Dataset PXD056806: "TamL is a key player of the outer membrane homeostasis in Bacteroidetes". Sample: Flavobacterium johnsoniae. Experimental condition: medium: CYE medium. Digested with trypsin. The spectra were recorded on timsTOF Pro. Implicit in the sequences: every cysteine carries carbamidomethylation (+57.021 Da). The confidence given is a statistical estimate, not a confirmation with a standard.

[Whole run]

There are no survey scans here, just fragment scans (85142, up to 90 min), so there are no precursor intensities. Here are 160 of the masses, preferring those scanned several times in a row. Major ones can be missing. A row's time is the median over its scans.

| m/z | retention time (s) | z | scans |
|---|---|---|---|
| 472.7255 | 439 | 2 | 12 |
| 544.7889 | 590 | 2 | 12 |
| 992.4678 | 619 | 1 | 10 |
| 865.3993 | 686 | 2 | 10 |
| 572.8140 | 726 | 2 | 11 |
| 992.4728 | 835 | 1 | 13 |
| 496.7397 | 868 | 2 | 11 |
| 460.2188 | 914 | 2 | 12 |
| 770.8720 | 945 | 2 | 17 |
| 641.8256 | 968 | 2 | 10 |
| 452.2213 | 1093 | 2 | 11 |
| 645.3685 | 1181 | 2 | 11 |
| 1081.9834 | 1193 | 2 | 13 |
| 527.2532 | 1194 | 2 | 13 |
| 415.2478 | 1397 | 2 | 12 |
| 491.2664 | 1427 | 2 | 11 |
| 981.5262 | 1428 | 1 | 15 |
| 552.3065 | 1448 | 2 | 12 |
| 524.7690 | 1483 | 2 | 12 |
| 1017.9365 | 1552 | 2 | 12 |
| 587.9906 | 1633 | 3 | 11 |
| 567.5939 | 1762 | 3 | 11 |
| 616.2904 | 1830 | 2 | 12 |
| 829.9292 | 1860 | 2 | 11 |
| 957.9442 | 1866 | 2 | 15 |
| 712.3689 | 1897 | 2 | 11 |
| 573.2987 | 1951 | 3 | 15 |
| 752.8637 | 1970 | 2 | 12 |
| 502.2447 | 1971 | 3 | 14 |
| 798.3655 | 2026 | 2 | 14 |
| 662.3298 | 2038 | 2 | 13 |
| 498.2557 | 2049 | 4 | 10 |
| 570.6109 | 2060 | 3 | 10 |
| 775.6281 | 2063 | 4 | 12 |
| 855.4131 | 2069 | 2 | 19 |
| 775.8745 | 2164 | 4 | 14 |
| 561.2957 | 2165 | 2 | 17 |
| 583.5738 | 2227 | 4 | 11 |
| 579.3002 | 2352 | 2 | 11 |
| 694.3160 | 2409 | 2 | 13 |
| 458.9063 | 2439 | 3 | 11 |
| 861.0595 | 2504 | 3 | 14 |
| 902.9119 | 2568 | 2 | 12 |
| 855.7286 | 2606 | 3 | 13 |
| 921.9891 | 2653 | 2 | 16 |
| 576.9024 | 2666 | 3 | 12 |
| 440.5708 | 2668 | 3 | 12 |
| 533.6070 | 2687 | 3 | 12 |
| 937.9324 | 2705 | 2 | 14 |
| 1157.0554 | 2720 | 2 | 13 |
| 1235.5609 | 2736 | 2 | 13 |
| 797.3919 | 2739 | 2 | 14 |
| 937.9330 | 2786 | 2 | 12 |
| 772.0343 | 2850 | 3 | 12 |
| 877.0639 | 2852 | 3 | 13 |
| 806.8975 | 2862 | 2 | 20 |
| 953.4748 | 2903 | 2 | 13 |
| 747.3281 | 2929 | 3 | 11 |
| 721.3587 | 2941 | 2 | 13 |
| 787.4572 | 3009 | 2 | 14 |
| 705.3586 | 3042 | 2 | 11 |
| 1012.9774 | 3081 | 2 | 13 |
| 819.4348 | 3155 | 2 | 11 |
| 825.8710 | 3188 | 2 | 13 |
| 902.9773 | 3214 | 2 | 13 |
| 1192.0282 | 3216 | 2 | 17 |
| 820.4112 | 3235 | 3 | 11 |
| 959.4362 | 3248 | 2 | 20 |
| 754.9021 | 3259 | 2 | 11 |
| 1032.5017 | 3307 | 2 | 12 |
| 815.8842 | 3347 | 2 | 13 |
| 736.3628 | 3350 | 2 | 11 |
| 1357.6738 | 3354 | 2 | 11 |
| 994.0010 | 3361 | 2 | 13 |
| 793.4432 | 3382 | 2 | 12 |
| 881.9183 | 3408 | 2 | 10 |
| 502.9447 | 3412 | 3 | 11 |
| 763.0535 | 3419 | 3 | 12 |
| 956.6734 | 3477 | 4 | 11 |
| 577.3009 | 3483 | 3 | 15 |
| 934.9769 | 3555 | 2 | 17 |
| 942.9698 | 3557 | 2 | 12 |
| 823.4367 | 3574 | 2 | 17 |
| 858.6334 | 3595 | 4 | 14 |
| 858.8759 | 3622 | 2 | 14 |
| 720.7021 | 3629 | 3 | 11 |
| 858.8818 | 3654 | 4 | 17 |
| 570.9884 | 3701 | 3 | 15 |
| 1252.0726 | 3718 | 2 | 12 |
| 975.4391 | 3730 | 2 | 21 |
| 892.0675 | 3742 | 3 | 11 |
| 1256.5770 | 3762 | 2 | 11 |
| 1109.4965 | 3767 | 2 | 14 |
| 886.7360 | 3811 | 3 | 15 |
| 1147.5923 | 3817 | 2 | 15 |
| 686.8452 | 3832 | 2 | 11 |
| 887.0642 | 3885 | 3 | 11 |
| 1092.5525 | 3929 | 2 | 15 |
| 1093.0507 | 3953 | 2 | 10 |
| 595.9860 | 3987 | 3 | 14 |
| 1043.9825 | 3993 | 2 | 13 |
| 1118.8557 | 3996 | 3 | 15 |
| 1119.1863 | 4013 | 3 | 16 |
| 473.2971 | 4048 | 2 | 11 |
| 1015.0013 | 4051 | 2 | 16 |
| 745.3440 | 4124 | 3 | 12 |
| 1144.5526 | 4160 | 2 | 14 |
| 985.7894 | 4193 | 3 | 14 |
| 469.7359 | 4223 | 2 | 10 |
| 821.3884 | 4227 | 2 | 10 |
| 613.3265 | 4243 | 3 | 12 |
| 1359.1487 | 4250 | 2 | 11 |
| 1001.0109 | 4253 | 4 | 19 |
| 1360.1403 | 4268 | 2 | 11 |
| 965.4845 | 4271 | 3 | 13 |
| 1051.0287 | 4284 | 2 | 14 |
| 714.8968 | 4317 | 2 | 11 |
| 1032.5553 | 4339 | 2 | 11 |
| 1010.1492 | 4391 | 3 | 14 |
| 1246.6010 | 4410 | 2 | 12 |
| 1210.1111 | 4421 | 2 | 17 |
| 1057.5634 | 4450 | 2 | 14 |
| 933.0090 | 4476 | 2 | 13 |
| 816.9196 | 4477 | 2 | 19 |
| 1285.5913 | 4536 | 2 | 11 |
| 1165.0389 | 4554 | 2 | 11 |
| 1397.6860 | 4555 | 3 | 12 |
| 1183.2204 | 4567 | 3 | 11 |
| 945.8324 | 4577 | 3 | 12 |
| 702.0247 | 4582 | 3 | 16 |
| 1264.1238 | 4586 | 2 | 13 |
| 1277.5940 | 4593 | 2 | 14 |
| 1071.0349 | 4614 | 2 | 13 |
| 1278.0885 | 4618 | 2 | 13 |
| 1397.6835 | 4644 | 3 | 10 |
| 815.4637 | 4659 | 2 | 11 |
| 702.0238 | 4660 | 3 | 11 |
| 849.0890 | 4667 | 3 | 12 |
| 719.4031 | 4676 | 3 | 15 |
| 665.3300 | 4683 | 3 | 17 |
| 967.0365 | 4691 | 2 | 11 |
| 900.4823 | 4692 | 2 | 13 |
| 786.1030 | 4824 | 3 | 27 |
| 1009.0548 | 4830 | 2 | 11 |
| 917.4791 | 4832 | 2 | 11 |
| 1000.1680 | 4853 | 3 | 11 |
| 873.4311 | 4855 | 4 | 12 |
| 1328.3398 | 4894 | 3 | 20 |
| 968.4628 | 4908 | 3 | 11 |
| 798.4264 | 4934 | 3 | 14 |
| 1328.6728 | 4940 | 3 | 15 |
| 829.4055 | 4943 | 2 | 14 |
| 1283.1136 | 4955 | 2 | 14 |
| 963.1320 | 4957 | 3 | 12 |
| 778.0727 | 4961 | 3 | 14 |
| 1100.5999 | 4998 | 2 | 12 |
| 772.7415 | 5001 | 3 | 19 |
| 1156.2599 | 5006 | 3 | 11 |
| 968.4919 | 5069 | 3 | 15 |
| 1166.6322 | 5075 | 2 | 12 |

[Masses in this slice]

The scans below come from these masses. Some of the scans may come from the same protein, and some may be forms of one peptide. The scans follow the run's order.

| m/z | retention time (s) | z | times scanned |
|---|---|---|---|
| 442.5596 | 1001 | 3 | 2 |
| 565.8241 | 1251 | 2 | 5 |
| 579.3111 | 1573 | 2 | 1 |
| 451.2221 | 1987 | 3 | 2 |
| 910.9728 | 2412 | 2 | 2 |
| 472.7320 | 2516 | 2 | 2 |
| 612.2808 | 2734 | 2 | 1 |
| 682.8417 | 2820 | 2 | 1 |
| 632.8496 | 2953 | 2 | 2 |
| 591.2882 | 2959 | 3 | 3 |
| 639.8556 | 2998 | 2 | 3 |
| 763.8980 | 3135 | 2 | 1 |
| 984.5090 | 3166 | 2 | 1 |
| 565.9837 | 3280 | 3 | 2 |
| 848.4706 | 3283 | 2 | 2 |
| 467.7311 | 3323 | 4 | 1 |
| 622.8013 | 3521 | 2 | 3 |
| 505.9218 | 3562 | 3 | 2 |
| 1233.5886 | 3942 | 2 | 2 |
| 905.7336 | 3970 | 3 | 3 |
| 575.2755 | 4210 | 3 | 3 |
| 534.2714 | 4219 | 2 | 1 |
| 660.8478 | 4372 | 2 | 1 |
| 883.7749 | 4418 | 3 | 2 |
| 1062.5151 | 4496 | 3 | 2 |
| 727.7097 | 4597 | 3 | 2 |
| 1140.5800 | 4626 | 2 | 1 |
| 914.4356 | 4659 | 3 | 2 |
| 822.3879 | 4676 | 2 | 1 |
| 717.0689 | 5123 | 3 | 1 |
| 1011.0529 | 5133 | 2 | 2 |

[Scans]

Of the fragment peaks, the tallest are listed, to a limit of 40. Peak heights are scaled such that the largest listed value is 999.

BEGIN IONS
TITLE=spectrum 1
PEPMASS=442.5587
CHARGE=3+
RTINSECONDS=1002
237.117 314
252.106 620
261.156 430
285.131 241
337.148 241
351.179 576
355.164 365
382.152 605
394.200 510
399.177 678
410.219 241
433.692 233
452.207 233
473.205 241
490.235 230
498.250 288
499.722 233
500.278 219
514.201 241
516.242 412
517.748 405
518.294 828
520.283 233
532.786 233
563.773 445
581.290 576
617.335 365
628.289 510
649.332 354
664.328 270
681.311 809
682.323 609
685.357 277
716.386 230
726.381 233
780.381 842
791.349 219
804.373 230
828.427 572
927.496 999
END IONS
Possible sequences:
1. FNHVFYKENK (prob. 0.99)
Annotation:
ion	m/z
y2	261.16
int. NHV	351.18
b3-NH3	382.15
b3	399.18
b4	498.25
y4-H2O	500.28
y4	518.29
y8²⁺	532.79
y9-NH3²⁺	581.29
b5-NH3	628.29
y5-NH3	664.33
b6-NH3	791.35
y6	828.43
y7	927.50

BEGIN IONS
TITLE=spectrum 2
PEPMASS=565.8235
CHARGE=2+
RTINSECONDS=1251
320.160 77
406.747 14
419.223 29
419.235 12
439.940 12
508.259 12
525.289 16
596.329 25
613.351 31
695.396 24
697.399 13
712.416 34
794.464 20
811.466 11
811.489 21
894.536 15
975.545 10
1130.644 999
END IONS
Possible sequences:
1. GYVVVAPNRR (prob. 0.90)
Annotation:
ion	m/z
b3	320.16
b4	419.22
y4-NH3	525.29
y5-NH3	596.33
y5	613.35
y6-NH3	695.40
y6	712.42
y7-NH3	794.46
y7	811.49
precursor	1130.64

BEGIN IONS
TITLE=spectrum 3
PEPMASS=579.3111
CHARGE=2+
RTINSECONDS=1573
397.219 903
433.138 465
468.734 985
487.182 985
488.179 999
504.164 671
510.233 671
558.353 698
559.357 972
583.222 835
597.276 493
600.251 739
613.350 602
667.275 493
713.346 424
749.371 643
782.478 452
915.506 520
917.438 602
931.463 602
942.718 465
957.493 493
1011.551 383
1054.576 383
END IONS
Possible sequences:
1. NEDQIIVAQK (prob. 0.90)
Annotation:
ion	m/z
b4	487.18
y5	558.35
b5	600.25
b6	713.35
y7-NH3	782.48

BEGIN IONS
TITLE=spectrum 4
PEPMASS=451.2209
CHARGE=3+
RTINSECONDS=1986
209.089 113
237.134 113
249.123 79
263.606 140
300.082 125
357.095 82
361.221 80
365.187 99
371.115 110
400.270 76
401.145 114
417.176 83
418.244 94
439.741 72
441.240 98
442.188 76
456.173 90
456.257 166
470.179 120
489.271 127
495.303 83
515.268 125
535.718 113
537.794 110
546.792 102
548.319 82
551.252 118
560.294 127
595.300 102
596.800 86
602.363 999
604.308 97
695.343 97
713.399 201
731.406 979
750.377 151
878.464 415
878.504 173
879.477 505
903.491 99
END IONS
Possible sequences:
1. GSDDVFEGEIRK (prob. 0.99)
Annotation:
ion	m/z
y7²⁺	439.74
b5-H2O	456.17
int. GEIR	456.26
y8²⁺	489.27
y9²⁺	546.79
y10-H2O²⁺	595.30
y5	602.36
y10²⁺	604.31
y6-H2O	713.40
y6	731.41
y7	878.46

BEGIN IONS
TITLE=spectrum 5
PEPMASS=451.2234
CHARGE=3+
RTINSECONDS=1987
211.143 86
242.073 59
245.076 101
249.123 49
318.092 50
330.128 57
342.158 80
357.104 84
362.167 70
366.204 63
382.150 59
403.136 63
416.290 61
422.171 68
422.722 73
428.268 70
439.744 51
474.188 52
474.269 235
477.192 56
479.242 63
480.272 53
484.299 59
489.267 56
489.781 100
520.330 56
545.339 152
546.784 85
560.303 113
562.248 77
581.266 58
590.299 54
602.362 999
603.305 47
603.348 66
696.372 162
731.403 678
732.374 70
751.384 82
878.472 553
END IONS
The same precursor as scan 4 and at about the same time. Shared peaks include that scan's y5, y6, y7, y7²⁺, y8²⁺ and y9²⁺.
Possible sequences:
1. GSDDVFEGEIRK (prob. 0.99)
Annotation:
ion	m/z
b3-H2O	242.07
int. SDD	318.09
int. DDV	330.13
b4-H2O	357.10
int. DVF	362.17
y6²⁺	366.20
y3	416.29
y7²⁺	439.74
b5	474.19
y8-H2O²⁺	480.27
y8²⁺	489.27
y4	545.34
y9²⁺	546.78
y5	602.36
y6	731.40
y7	878.47

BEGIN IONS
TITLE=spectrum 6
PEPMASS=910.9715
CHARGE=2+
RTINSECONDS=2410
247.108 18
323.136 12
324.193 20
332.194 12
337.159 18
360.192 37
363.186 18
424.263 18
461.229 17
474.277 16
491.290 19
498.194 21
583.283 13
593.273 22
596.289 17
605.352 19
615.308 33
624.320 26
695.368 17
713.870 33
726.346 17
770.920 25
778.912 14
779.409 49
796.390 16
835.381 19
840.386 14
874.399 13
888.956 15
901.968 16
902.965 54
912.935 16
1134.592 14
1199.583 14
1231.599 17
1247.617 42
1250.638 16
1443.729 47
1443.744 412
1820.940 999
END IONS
Possible sequences:
1. YTIPVNGGNATEIKDTK (prob. 0.85)
Annotation:
ion	m/z
b2-H2O	247.11
b3-H2O	360.19
y3	363.19
y4	491.29
y12-H2O²⁺	615.31
y12²⁺	624.32
y14-NH3²⁺	713.87
y15²⁺	778.91
precursor-H2O²⁺	901.97
b12-H2O	1199.58
y12	1247.62
y14	1443.74
precursor	1820.94

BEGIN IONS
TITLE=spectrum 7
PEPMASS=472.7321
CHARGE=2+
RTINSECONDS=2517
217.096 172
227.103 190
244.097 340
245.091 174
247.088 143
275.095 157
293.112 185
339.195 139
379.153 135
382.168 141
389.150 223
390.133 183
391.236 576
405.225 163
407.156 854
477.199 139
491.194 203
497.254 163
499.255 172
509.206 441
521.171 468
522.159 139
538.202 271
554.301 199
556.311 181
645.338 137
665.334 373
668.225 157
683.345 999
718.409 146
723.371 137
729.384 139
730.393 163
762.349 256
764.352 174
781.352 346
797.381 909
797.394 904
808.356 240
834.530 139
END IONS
Possible sequences:
1. FNEYMLK (prob. 0.99)
Annotation:
ion	m/z
b2-NH3	245.09
y3	391.24
int. NEY	407.16
y4	554.30
y5-H2O	665.33
y5	683.35
y6	797.38

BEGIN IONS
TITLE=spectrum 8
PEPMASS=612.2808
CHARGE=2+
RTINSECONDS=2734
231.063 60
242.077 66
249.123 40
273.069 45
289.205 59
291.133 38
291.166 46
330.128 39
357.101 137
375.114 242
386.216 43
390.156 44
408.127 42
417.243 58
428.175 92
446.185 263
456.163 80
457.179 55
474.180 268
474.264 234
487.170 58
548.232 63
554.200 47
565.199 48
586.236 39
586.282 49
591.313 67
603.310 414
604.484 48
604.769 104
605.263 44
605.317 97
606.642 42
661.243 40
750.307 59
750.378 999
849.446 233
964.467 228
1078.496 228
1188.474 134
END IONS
Relative to scan 4, the neutral mass is about 128.09 Da lighter. Shifted by that mass: that scan's y5 to 474.26 (y4 here), y6 to 603.31 (y5 here), y7 to 750.38 (y6 here).
Possible sequences:
1. GSDDVFEGEIR (prob. 0.99)
Annotation:
ion	m/z
int. DD	231.06
b3-H2O	242.08
int. DDV	330.13
b4-H2O	357.10
b4	375.11
y3	417.24
a5	446.19
b5	474.18
y4	474.26
y5-NH3	586.28
y5	603.31
b7	750.31
y6	750.38
y7	849.45
y8	964.47

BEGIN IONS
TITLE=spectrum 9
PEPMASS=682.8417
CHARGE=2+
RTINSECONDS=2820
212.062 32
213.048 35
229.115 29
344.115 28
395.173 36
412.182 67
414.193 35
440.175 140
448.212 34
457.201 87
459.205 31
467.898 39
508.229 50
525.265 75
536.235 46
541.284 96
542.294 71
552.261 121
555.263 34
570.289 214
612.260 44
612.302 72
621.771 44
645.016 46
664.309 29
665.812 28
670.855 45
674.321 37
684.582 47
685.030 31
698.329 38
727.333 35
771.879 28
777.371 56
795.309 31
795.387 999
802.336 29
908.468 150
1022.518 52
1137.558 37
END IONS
Possible sequences:
1. IDNNIPSFDTTK (prob. 0.90)
Annotation:
ion	m/z
b2	229.12
b4-NH3	440.18
b4	457.20
a5	542.29
b5	570.29
precursor-NH3²⁺	674.32
y6	698.33
y7-H2O	777.37
y7	795.39
y8	908.47
y9	1022.52

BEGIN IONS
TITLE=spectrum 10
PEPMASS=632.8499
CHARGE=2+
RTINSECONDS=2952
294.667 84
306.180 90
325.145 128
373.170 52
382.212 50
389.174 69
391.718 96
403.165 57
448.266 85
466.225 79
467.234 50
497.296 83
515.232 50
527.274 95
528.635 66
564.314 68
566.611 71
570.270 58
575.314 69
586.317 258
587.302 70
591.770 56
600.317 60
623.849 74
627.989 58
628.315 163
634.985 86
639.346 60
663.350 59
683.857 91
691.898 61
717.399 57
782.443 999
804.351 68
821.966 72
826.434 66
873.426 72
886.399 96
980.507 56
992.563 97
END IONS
Possible sequences:
1. ANSPIPVPVGGEK (prob. 0.90)
Annotation:
ion	m/z
y4-NH3	373.17
y8²⁺	391.72
y9²⁺	448.27
b5-NH3	466.23
y6	586.32
precursor-H2O²⁺	623.85
y8	782.44
y10	992.56

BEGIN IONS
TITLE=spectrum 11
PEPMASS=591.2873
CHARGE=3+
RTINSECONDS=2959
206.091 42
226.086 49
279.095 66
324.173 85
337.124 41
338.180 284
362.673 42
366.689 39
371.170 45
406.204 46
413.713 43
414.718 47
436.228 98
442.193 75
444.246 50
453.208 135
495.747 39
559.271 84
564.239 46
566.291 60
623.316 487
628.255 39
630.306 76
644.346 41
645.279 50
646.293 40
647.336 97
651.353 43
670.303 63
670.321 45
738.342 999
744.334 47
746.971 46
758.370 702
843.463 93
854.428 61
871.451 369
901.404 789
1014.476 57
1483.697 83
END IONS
Possible sequences:
1. LDKSDAQIYDGLDYR (prob. 0.99)
Annotation:
ion	m/z
int. YD	279.10
y2	338.18
b7-NH3²⁺	371.17
b8²⁺	436.23
y7-H2O²⁺	442.19
b4	444.25
y3	453.21
b5	559.27
y4	566.29
y5	623.32
b6	630.31
y6	738.34
b7	758.37
b8-NH3	854.43
b8	871.45
y7	901.40
y8	1014.48

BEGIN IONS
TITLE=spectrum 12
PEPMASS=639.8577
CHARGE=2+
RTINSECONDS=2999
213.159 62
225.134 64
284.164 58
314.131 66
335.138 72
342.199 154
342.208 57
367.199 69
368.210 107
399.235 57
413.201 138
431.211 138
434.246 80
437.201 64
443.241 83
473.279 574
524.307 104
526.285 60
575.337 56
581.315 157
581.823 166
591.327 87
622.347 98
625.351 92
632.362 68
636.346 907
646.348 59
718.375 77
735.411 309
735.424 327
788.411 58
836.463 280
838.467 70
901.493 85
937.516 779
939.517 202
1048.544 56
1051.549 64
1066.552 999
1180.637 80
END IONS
Possible sequences:
1. VLETTVYGLQR (prob. 0.99)
Annotation:
ion	m/z
b2	213.16
b3	342.20
y6²⁺	368.21
y3-NH3	399.24
int. ETTV	431.21
b4	443.24
y4	473.28
b5-H2O	526.29
y10-H2O²⁺	581.32
b6-H2O	625.35
y5	636.35
y6-NH3	718.38
y6	735.41
b7-H2O	788.41
y7	836.46
y8	937.52
y9-H2O	1048.54
y9	1066.55

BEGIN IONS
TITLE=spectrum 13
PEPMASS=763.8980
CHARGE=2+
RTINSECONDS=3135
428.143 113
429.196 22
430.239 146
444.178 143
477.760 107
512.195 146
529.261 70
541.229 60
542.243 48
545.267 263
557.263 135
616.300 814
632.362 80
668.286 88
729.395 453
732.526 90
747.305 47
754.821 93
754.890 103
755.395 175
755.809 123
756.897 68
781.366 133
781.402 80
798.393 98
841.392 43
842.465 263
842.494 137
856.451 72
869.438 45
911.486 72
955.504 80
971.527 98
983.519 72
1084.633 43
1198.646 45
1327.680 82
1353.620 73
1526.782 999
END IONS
Possible sequences:
1. QAEDIQIIADGPTR (prob. 0.99)
Annotation:
ion	m/z
int. AEDI	429.20
y4	430.24
b4	444.18
a5	529.26
y5	545.27
b5	557.26
y6	616.30
b6-NH3	668.29
y7	729.40
precursor-H2O²⁺	754.89
precursor-NH3²⁺	755.40
b7-NH3	781.37
b7	798.39
y8	842.47
b8	911.49
y11	1198.65
y12	1327.68
precursor	1526.78

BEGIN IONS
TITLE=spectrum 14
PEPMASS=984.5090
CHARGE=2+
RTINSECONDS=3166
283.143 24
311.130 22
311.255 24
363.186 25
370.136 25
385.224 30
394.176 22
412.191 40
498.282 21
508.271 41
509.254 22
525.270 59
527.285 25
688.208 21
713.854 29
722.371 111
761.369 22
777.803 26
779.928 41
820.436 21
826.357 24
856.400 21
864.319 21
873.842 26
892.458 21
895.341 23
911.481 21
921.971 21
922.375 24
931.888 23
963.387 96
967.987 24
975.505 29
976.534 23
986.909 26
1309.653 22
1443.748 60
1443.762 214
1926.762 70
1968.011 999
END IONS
Possible sequences:
1. FYTIPVNGGNATEIKDTK (prob. 0.60)
Annotation:
ion	m/z
a2	283.14
y3	363.19
b3-H2O	394.18
b3	412.19
b4	525.27
y14-NH3²⁺	713.85
y14²⁺	722.37
y16-H2O²⁺	820.44
b8	892.46
precursor-H2O²⁺	975.51
y14	1443.75
precursor	1968.01

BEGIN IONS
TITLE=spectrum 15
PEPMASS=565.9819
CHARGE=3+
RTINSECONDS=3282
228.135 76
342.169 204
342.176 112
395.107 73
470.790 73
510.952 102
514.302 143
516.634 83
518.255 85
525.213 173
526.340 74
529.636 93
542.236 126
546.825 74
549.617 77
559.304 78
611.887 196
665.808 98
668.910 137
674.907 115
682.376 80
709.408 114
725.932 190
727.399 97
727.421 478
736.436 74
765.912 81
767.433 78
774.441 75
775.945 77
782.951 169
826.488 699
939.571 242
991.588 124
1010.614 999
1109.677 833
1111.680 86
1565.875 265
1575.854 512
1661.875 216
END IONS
Possible sequences:
1. MNNNIVAIVGRPNVGK (prob. 0.99)
Annotation:
ion	m/z
int. NI	228.14
int. NNI	342.18
y5	514.30
y11-NH3²⁺	546.83
y12²⁺	611.89
y13²⁺	668.91
y14²⁺	725.93
y7	727.42
y15-NH3²⁺	774.44
y15²⁺	782.95
y8	826.49
y9	939.57
y10	1010.61
y11	1109.68

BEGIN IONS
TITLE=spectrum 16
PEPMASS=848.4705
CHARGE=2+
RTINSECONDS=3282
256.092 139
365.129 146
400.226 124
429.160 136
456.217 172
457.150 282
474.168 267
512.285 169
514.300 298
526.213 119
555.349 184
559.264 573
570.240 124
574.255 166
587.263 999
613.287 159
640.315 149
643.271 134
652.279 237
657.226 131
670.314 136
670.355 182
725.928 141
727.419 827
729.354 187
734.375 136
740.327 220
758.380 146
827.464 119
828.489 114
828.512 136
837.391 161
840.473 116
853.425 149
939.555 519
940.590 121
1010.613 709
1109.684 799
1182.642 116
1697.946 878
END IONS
Same neutral mass as scan 15, at another charge and at about the same time. Recurring here: that scan's y5, y7, y10, y11 and y14²⁺.
Possible sequences:
1. MNNNIVAIVGRPNVGK (prob. 0.90)
Annotation:
ion	m/z
y4-NH3	400.23
b4-NH3	457.15
b4	474.17
y5	514.30
y11²⁺	555.35
a5	559.26
b5-NH3	570.24
b5	587.26
y14²⁺	725.93
y7	727.42
b7-NH3	740.33
b8-NH3	853.43
y10	1010.61
y11	1109.68
b11	1182.64

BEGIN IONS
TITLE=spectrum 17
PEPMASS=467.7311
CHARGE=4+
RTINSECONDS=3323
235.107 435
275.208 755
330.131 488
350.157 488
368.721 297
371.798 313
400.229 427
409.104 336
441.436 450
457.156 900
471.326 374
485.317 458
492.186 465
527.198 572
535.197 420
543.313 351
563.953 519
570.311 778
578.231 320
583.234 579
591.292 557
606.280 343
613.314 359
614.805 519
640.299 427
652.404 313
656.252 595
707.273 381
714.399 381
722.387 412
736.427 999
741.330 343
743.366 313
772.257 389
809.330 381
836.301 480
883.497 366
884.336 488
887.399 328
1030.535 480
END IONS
Possible sequences:
1. TDM(ox)NHAGEIFSFNLKK (prob. 0.60)
Annotation:
ion	m/z
y2	275.21
y6²⁺	368.72
y4-NH3	485.32
y6	736.43
y7	883.50

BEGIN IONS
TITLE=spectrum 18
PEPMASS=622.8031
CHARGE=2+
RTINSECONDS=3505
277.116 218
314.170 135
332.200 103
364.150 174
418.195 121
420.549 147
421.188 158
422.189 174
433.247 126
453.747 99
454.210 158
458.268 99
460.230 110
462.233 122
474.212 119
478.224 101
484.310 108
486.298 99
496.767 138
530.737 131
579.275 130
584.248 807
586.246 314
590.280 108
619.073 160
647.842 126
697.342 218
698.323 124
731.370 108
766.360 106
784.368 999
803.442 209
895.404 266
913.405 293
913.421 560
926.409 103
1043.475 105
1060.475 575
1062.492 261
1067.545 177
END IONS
Possible sequences:
1. ALFESIYNCK (prob. 0.99)
Annotation:
ion	m/z
int. FE	277.12
b3	332.20
int. FES	364.15
y3	421.19
y8²⁺	530.74
y4	584.25
y5	697.34
y6-H2O	766.36
y6	784.37
y7-H2O	895.40
y7	913.41
y8	1060.48

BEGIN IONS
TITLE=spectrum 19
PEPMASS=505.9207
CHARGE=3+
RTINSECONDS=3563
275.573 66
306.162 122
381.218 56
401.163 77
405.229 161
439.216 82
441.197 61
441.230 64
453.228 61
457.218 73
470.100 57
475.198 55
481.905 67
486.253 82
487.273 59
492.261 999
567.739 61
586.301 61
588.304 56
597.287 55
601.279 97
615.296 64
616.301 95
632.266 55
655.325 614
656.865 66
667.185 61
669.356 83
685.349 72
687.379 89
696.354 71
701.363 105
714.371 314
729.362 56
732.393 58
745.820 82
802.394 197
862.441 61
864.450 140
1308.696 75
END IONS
Possible sequences:
1. VKEDLEFYSVMR (prob. 0.90)
Annotation:
ion	m/z
y2	306.16
y3	405.23
y7-H2O²⁺	457.22
y4	492.26
b10-NH3²⁺	597.29
y5	655.33
b6-H2O	696.35
b6	714.37
y6	802.39

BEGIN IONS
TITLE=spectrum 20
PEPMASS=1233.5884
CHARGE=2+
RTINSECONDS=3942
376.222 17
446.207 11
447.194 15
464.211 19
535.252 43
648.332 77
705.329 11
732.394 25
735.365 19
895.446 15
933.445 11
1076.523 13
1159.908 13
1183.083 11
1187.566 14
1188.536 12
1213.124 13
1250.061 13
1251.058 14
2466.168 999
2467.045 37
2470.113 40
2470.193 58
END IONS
Possible sequences:
1. AGTAYAISTNTDIYEYNLETQK (prob. 0.90)
Annotation:
ion	m/z
y3	376.22
b5-H2O	446.21
b5	464.21
b6	535.25
b7	648.33
y6	732.39
b8	735.37
y7	895.45
b10-NH3	933.45
y9	1187.57
precursor	2466.17

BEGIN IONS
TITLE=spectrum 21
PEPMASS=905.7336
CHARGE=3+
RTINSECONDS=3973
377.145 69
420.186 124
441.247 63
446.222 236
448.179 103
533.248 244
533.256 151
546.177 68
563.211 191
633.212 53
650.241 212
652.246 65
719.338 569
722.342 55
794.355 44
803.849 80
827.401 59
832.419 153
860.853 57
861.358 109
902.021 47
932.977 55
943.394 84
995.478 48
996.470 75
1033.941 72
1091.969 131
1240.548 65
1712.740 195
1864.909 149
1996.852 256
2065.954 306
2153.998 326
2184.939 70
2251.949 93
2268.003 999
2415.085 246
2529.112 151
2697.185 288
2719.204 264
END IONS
Possible sequences:
1. GENFDSPQKPFGGDEDYIWSPDSK (prob. 0.90)
Annotation:
ion	m/z
int. NFD	377.15
a4	420.19
int. SPQK	441.25
y4	446.22
b4	448.18
y5	533.26
b5-NH3	546.18
b5	563.21
b6-NH3	633.21
b6	650.24
y6	719.34
y7	832.42
b16²⁺	860.85
b16²⁺ 13C	861.36
y8	995.48
b19²⁺	1091.97
y15	1712.74
b18	1996.85
y18	2065.95
b20-H2O	2251.95
y20	2268.00
y21	2415.09
y22	2529.11

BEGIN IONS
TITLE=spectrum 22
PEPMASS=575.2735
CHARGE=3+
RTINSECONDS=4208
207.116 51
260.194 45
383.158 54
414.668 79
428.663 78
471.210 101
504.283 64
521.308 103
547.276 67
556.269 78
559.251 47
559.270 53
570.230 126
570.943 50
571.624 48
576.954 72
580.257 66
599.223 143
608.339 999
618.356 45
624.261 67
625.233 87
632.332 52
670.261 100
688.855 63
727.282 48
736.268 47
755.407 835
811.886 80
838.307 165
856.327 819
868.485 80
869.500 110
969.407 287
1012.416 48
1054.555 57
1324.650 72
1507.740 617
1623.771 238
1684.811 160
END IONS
Possible sequences:
1. TDMNHAGEIFSFNLK (prob. 0.99)
Annotation:
ion	m/z
y2	260.19
b8²⁺	428.66
y4-NH3	504.28
y4	521.31
b5	599.22
y5	608.34
b6	670.26
y12²⁺	688.86
b7	727.28
y6	755.41
y14²⁺	811.89
b8-H2O	838.31
b8	856.33
y7	868.49
b9	969.41
y9	1054.56
y13	1507.74

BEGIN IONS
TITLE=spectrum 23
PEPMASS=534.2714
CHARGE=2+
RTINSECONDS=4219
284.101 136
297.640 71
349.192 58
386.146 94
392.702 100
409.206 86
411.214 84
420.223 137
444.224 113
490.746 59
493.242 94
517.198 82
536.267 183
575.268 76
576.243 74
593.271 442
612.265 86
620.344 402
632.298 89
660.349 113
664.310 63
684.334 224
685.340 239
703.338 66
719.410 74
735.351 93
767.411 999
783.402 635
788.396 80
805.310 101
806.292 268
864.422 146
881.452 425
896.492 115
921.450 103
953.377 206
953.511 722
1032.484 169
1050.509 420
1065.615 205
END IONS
Possible sequences:
1. WNFSLMAAK (prob. 0.99)
Annotation:
ion	m/z
b2-NH3	284.10
y4	420.22
y6	620.34
y7	767.41
y8-NH3	864.42
y8	881.45
Looks chimeric with: IGIVFQDFK, 2+, precursor 533.80. Ions: y3 409.21, y5 684.33, y6 783.40, y7 896.49, y8 953.51

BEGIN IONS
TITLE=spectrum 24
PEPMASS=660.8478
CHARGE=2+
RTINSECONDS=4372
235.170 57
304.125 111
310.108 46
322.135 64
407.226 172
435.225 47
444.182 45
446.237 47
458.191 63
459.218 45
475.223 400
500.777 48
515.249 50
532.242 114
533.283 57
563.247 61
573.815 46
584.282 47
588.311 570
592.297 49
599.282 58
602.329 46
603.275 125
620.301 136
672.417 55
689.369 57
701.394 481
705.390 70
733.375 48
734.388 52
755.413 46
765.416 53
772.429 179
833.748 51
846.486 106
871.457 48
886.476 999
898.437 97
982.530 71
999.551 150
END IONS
Possible sequences:
1. SSFINALIGQDR (prob. 0.99)
Annotation:
ion	m/z
b3-H2O	304.13
b3	322.14
a4	407.23
b4	435.23
int. FINA	446.24
y4-NH3	458.19
y4	475.22
b5-NH3	532.24
y10²⁺	573.82
y5	588.31
b6-NH3	603.28
b6	620.30
y6	701.39
a7	705.39
b7	733.38
y7-NH3	755.41
y7	772.43
b8	846.49
y8	886.48
y9-NH3	982.53
y9	999.55

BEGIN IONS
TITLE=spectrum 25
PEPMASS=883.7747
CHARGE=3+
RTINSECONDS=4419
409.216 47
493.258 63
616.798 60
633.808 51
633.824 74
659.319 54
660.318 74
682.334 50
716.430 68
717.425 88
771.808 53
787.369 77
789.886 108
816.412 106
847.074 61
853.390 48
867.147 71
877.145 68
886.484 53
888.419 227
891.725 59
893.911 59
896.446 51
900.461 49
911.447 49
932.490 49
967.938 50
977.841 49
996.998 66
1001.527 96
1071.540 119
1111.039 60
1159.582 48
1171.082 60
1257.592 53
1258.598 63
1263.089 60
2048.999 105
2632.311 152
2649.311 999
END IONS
Possible sequences:
1. KYPTLLFCQGGPQSALTQSYSFR (prob. 0.90)
Annotation:
ion	m/z
y3	409.22
y5	659.32
b6	716.43
y6	787.37
b15-NH3²⁺	816.41
y7	888.42
y16²⁺	893.91
y19-H2O²⁺	1071.54
y10	1159.58
y21-NH3²⁺	1171.08
precursor	2649.31

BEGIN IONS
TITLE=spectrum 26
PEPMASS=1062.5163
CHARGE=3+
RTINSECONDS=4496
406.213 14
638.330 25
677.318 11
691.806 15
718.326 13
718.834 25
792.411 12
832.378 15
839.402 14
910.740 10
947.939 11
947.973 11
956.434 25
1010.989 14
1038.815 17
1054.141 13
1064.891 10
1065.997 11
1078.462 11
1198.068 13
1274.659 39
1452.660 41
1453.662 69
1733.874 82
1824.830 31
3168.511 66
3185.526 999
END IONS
Possible sequences:
1. TTNKTDGNLGYDTAPQFSPTGNLSWLQMK (prob. 0.90)
Annotation:
ion	m/z
y3	406.21
b7	718.33
y6	792.41
b8	832.38
b16²⁺	839.40
b18-NH3²⁺	947.94
b18²⁺	956.43
y18²⁺	1010.99
y11	1274.66
b14	1452.66
b14 13C	1453.66
y15	1733.87
b17	1824.83
precursor	3185.53

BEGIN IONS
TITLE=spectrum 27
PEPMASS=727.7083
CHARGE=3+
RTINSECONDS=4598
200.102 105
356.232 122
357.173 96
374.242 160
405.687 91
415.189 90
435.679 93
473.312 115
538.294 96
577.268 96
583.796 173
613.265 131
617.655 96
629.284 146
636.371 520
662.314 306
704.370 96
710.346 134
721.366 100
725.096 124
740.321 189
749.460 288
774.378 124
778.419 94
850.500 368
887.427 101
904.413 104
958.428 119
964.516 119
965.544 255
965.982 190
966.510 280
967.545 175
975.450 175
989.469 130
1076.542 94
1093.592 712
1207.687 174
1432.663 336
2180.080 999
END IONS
Possible sequences:
1. NQKEEFQALQDTLYVLGGK (prob. 0.99)
Annotation:
ion	m/z
int. QA	200.10
y4	374.24
y5	473.31
y10-H2O²⁺	538.29
b5	629.28
y6	636.37
y7	749.46
y8	850.50
b7	904.41
b8-NH3	958.43
y9	965.54
b8	975.45
y10-NH3	1076.54
y10	1093.59
b12	1432.66

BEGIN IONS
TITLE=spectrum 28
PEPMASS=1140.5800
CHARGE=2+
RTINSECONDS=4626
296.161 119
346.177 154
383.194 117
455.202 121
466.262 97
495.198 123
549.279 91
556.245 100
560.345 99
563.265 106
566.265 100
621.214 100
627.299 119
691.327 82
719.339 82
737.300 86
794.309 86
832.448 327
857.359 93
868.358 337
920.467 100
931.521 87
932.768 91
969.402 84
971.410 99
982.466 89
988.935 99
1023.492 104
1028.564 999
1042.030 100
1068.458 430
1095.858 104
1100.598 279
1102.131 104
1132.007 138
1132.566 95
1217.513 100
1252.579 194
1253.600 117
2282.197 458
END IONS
Possible sequences:
1. SGISMNYDTVLAPVASGDILEK (prob. 0.90)
Annotation:
ion	m/z
y8	832.45
b8	868.36
y9	931.52
b9	969.40
y10	1028.56
b10	1068.46
b12	1252.58

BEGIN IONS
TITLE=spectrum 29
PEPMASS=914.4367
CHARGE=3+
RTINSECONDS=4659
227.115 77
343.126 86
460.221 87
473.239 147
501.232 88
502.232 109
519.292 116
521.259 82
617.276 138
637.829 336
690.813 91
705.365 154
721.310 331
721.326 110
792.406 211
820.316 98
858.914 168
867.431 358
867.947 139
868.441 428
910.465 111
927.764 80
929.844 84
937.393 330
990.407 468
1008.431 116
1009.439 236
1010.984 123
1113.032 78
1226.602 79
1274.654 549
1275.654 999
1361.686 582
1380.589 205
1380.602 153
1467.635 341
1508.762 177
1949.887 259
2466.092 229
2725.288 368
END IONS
Compared with scan 26, the neutral mass is about 444.24 Da lighter. Shared peaks include that scan's y6, y11 and y18²⁺. Moved by the same mass: that scan's b14 to 1008.43 (b10 here), b17 to 1380.60 (b13 here).
Possible sequences:
1. TDGNLGYDTAPQFSPTGNLSWLQMK (prob. 0.90)
Annotation:
ion	m/z
int. PQFS	460.22
b5	501.23
y4	519.29
y11²⁺	637.83
y5	705.37
b7	721.31
y6	792.41
y15-NH3²⁺	858.91
y15²⁺	867.43
b9	937.39
b10-H2O	990.41
b10	1008.43
y18²⁺	1010.98
y11	1274.65
y12	1361.69
b13	1380.60
b14	1467.64
y13	1508.76
b19	1949.89

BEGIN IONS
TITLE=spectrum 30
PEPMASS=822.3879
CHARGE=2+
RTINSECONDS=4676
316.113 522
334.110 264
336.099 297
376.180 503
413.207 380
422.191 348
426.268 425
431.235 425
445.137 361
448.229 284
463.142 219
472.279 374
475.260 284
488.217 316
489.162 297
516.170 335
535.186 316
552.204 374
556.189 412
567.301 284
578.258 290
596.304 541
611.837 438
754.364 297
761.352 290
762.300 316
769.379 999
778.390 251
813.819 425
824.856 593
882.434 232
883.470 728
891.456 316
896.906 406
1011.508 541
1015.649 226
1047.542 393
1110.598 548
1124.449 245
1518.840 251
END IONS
Possible sequences:
1. SMDEAVELFFVDNK (prob. 0.99)
Annotation:
ion	m/z
int. DEA	316.11
b3	334.11
y3	376.18
b4-H2O	445.14
b4	463.14
y4	475.26
b5-H2O	516.17
b7	762.30
y6	769.38
y8	1011.51
y9	1110.60

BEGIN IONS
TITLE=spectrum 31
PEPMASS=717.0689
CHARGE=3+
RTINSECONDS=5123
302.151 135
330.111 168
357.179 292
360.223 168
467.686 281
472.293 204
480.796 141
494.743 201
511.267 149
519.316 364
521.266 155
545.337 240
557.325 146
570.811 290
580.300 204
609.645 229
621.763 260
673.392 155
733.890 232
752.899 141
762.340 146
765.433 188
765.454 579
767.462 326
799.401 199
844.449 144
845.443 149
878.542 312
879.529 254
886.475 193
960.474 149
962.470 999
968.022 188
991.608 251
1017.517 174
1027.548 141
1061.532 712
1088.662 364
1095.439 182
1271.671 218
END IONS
Possible sequences:
1. KELMPFTDVPILFVSALTK (prob. 0.90)
Annotation:
ion	m/z
y5	519.32
y7	765.45
y8	878.54
b16-NH3²⁺	886.48
b8	962.47
y9	991.61
b9	1061.53
y10	1088.66
b11	1271.67

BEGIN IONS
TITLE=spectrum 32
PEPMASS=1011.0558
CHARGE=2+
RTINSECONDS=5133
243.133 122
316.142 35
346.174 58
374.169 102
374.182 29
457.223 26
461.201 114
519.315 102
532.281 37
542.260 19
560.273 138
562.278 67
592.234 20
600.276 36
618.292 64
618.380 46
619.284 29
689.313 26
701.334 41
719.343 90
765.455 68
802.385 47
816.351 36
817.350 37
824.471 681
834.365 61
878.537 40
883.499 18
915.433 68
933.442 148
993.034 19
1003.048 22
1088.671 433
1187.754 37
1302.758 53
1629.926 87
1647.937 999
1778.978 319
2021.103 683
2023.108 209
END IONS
Relative to scan 31, the neutral mass is about 128.09 Da lighter. Shared peaks include scan 31's y5, y7, y8 and y10. Shifted by that mass: scan 31's b8 to 834.37 (b7 here), b9 to 933.44 (b8 here).
Possible sequences:
1. ELMPFTDVPILFVSALTK (prob. 0.99)
Annotation:
ion	m/z
b2	243.13
a3	346.17
b3	374.17
int. PFTD	461.20
y5	519.32
int. PFTDV	560.27
b5-H2O	600.28
b5	618.29
y6	618.38
b6-H2O	701.33
b6	719.34
y7	765.46
b7-H2O	816.35
b7-H2O 13C	817.35
y15²⁺	824.47
b7	834.37
y8	878.54
b8-H2O	915.43
b8	933.44
y10	1088.67
y11	1187.75
y12	1302.76
y15-H2O	1629.93
y15	1647.94
y16	1778.98
precursor	2021.10

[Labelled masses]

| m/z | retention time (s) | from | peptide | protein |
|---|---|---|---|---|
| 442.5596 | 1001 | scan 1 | FNHVFYKENK | Peptidase S9, prolyl oligopeptidase active site domain protein (A5FM97) |
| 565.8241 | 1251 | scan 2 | GYVVVAPNRR | Peptidase S9, prolyl oligopeptidase active site domain protein (A5FM97) |
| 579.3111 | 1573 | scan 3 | NEDQIIVAQK | Histidine kinase-, DNA gyrase B-, and HSP90-like ATPase (A5FFI5) |
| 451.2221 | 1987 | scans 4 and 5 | GSDDVFEGEIRK | der |
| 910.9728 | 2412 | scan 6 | YTIPVNGGNATEIKDTK | Peptidase S9, prolyl oligopeptidase active site domain protein (A5FM97) |
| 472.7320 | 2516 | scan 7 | FNEYMLK | der |
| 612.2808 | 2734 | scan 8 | GSDDVFEGEIR | der |
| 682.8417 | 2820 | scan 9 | IDNNIPSFDTTK | Histidine kinase-, DNA gyrase B-, and HSP90-like ATPase (A5FFI5) |
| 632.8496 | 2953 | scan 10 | ANSPIPVPVGGEK | Histidine kinase-, DNA gyrase B-, and HSP90-like ATPase (A5FFI5) |
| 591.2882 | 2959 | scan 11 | LDKSDAQIYDGLDYR | Peptidase S9, prolyl oligopeptidase active site domain protein (A5FM97) |
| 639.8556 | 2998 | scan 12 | VLETTVYGLQR | Histidine kinase-, DNA gyrase B-, and HSP90-like ATPase (A5FFI5) |
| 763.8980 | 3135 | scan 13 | QAEDIQIIADGPTR | Histidine kinase-, DNA gyrase B-, and HSP90-like ATPase (A5FFI5) |
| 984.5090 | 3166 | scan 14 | FYTIPVNGGNATEIKDTK (uncertain) | Peptidase S9, prolyl oligopeptidase active site domain protein (A5FM97), if the peptide is right |
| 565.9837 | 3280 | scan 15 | MNNNIVAIVGRPNVGK | der |
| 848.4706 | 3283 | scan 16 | MNNNIVAIVGRPNVGK | der |
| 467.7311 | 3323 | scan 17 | TDM(ox)NHAGEIFSFNLKK (uncertain) | Peptidase S9, prolyl oligopeptidase active site domain protein (A5FM97), if the peptide is right |
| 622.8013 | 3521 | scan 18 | ALFESIYNCK | Histidine kinase-, DNA gyrase B-, and HSP90-like ATPase (A5FFI5) |
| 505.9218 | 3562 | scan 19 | VKEDLEFYSVMR | der |
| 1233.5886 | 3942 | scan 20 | AGTAYAISTNTDIYEYNLETQK | Peptidase S9, prolyl oligopeptidase active site domain protein (A5FM97) |
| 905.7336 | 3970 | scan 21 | GENFDSPQKPFGGDEDYIWSPDSK | Peptidase S9, prolyl oligopeptidase active site domain protein (A5FM97) |
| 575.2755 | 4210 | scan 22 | TDMNHAGEIFSFNLK | Peptidase S9, prolyl oligopeptidase active site domain protein (A5FM97) |
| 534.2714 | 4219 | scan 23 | WNFSLMAAK | Peptidase S9, prolyl oligopeptidase active site domain protein (A5FM97) |
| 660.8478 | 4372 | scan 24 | SSFINALIGQDR | der |
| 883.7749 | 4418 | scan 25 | KYPTLLFCQGGPQSALTQSYSFR | Peptidase S9, prolyl oligopeptidase active site domain protein (A5FM97) |
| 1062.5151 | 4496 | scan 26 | TTNKTDGNLGYDTAPQFSPTGNLSWLQMK | Peptidase S9, prolyl oligopeptidase active site domain protein (A5FM97) |
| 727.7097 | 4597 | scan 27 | NQKEEFQALQDTLYVLGGK | Transcriptional regulator, HxlR family (A0A1M6ZP73) |
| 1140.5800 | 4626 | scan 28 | SGISMNYDTVLAPVASGDILEK | Histidine kinase-, DNA gyrase B-, and HSP90-like ATPase (A5FFI5) |
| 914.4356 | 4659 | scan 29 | TDGNLGYDTAPQFSPTGNLSWLQMK | Peptidase S9, prolyl oligopeptidase active site domain protein (A5FM97) |
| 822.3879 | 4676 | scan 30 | SMDEAVELFFVDNK | Histidine kinase-, DNA gyrase B-, and HSP90-like ATPase (A5FFI5) |
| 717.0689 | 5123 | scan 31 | KELMPFTDVPILFVSALTK | der |
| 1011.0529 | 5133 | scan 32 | ELMPFTDVPILFVSALTK | der |

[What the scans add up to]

- Scans 1, 2, 6, 11, 20, 21, 22, 23, 25, 26 and 29: 11 peptides of Peptidase S9, prolyl oligopeptidase active site domain protein (Fjoh_0636, A5FM97). These scans cover residues 64-80, 115-129, 139-148, 159-182, 192-242, 337-351 and 402-443 of its 633 residues. Scans 14 and 17 may belong here too.
- Scans 3, 9, 10, 12, 13, 18, 28 and 30: 8 peptides of Histidine kinase-, DNA gyrase B-, and HSP90-like ATPase (Fjoh_3010, A5FFI5). These scans cover residues 4-13, 89-102, 113-126, 223-234, 296-306, 526-538, 678-699 and 718-727 of its 793 residues.
- Scans 4, 5, 7, 8, 15, 16, 19, 24, 31 and 32: 8 peptides of GTPase Der (der, A5FIR0). These scans cover residues 1-16, 64-75, 191-202, 241-252, 317-335 and 361-367 of its 437 residues.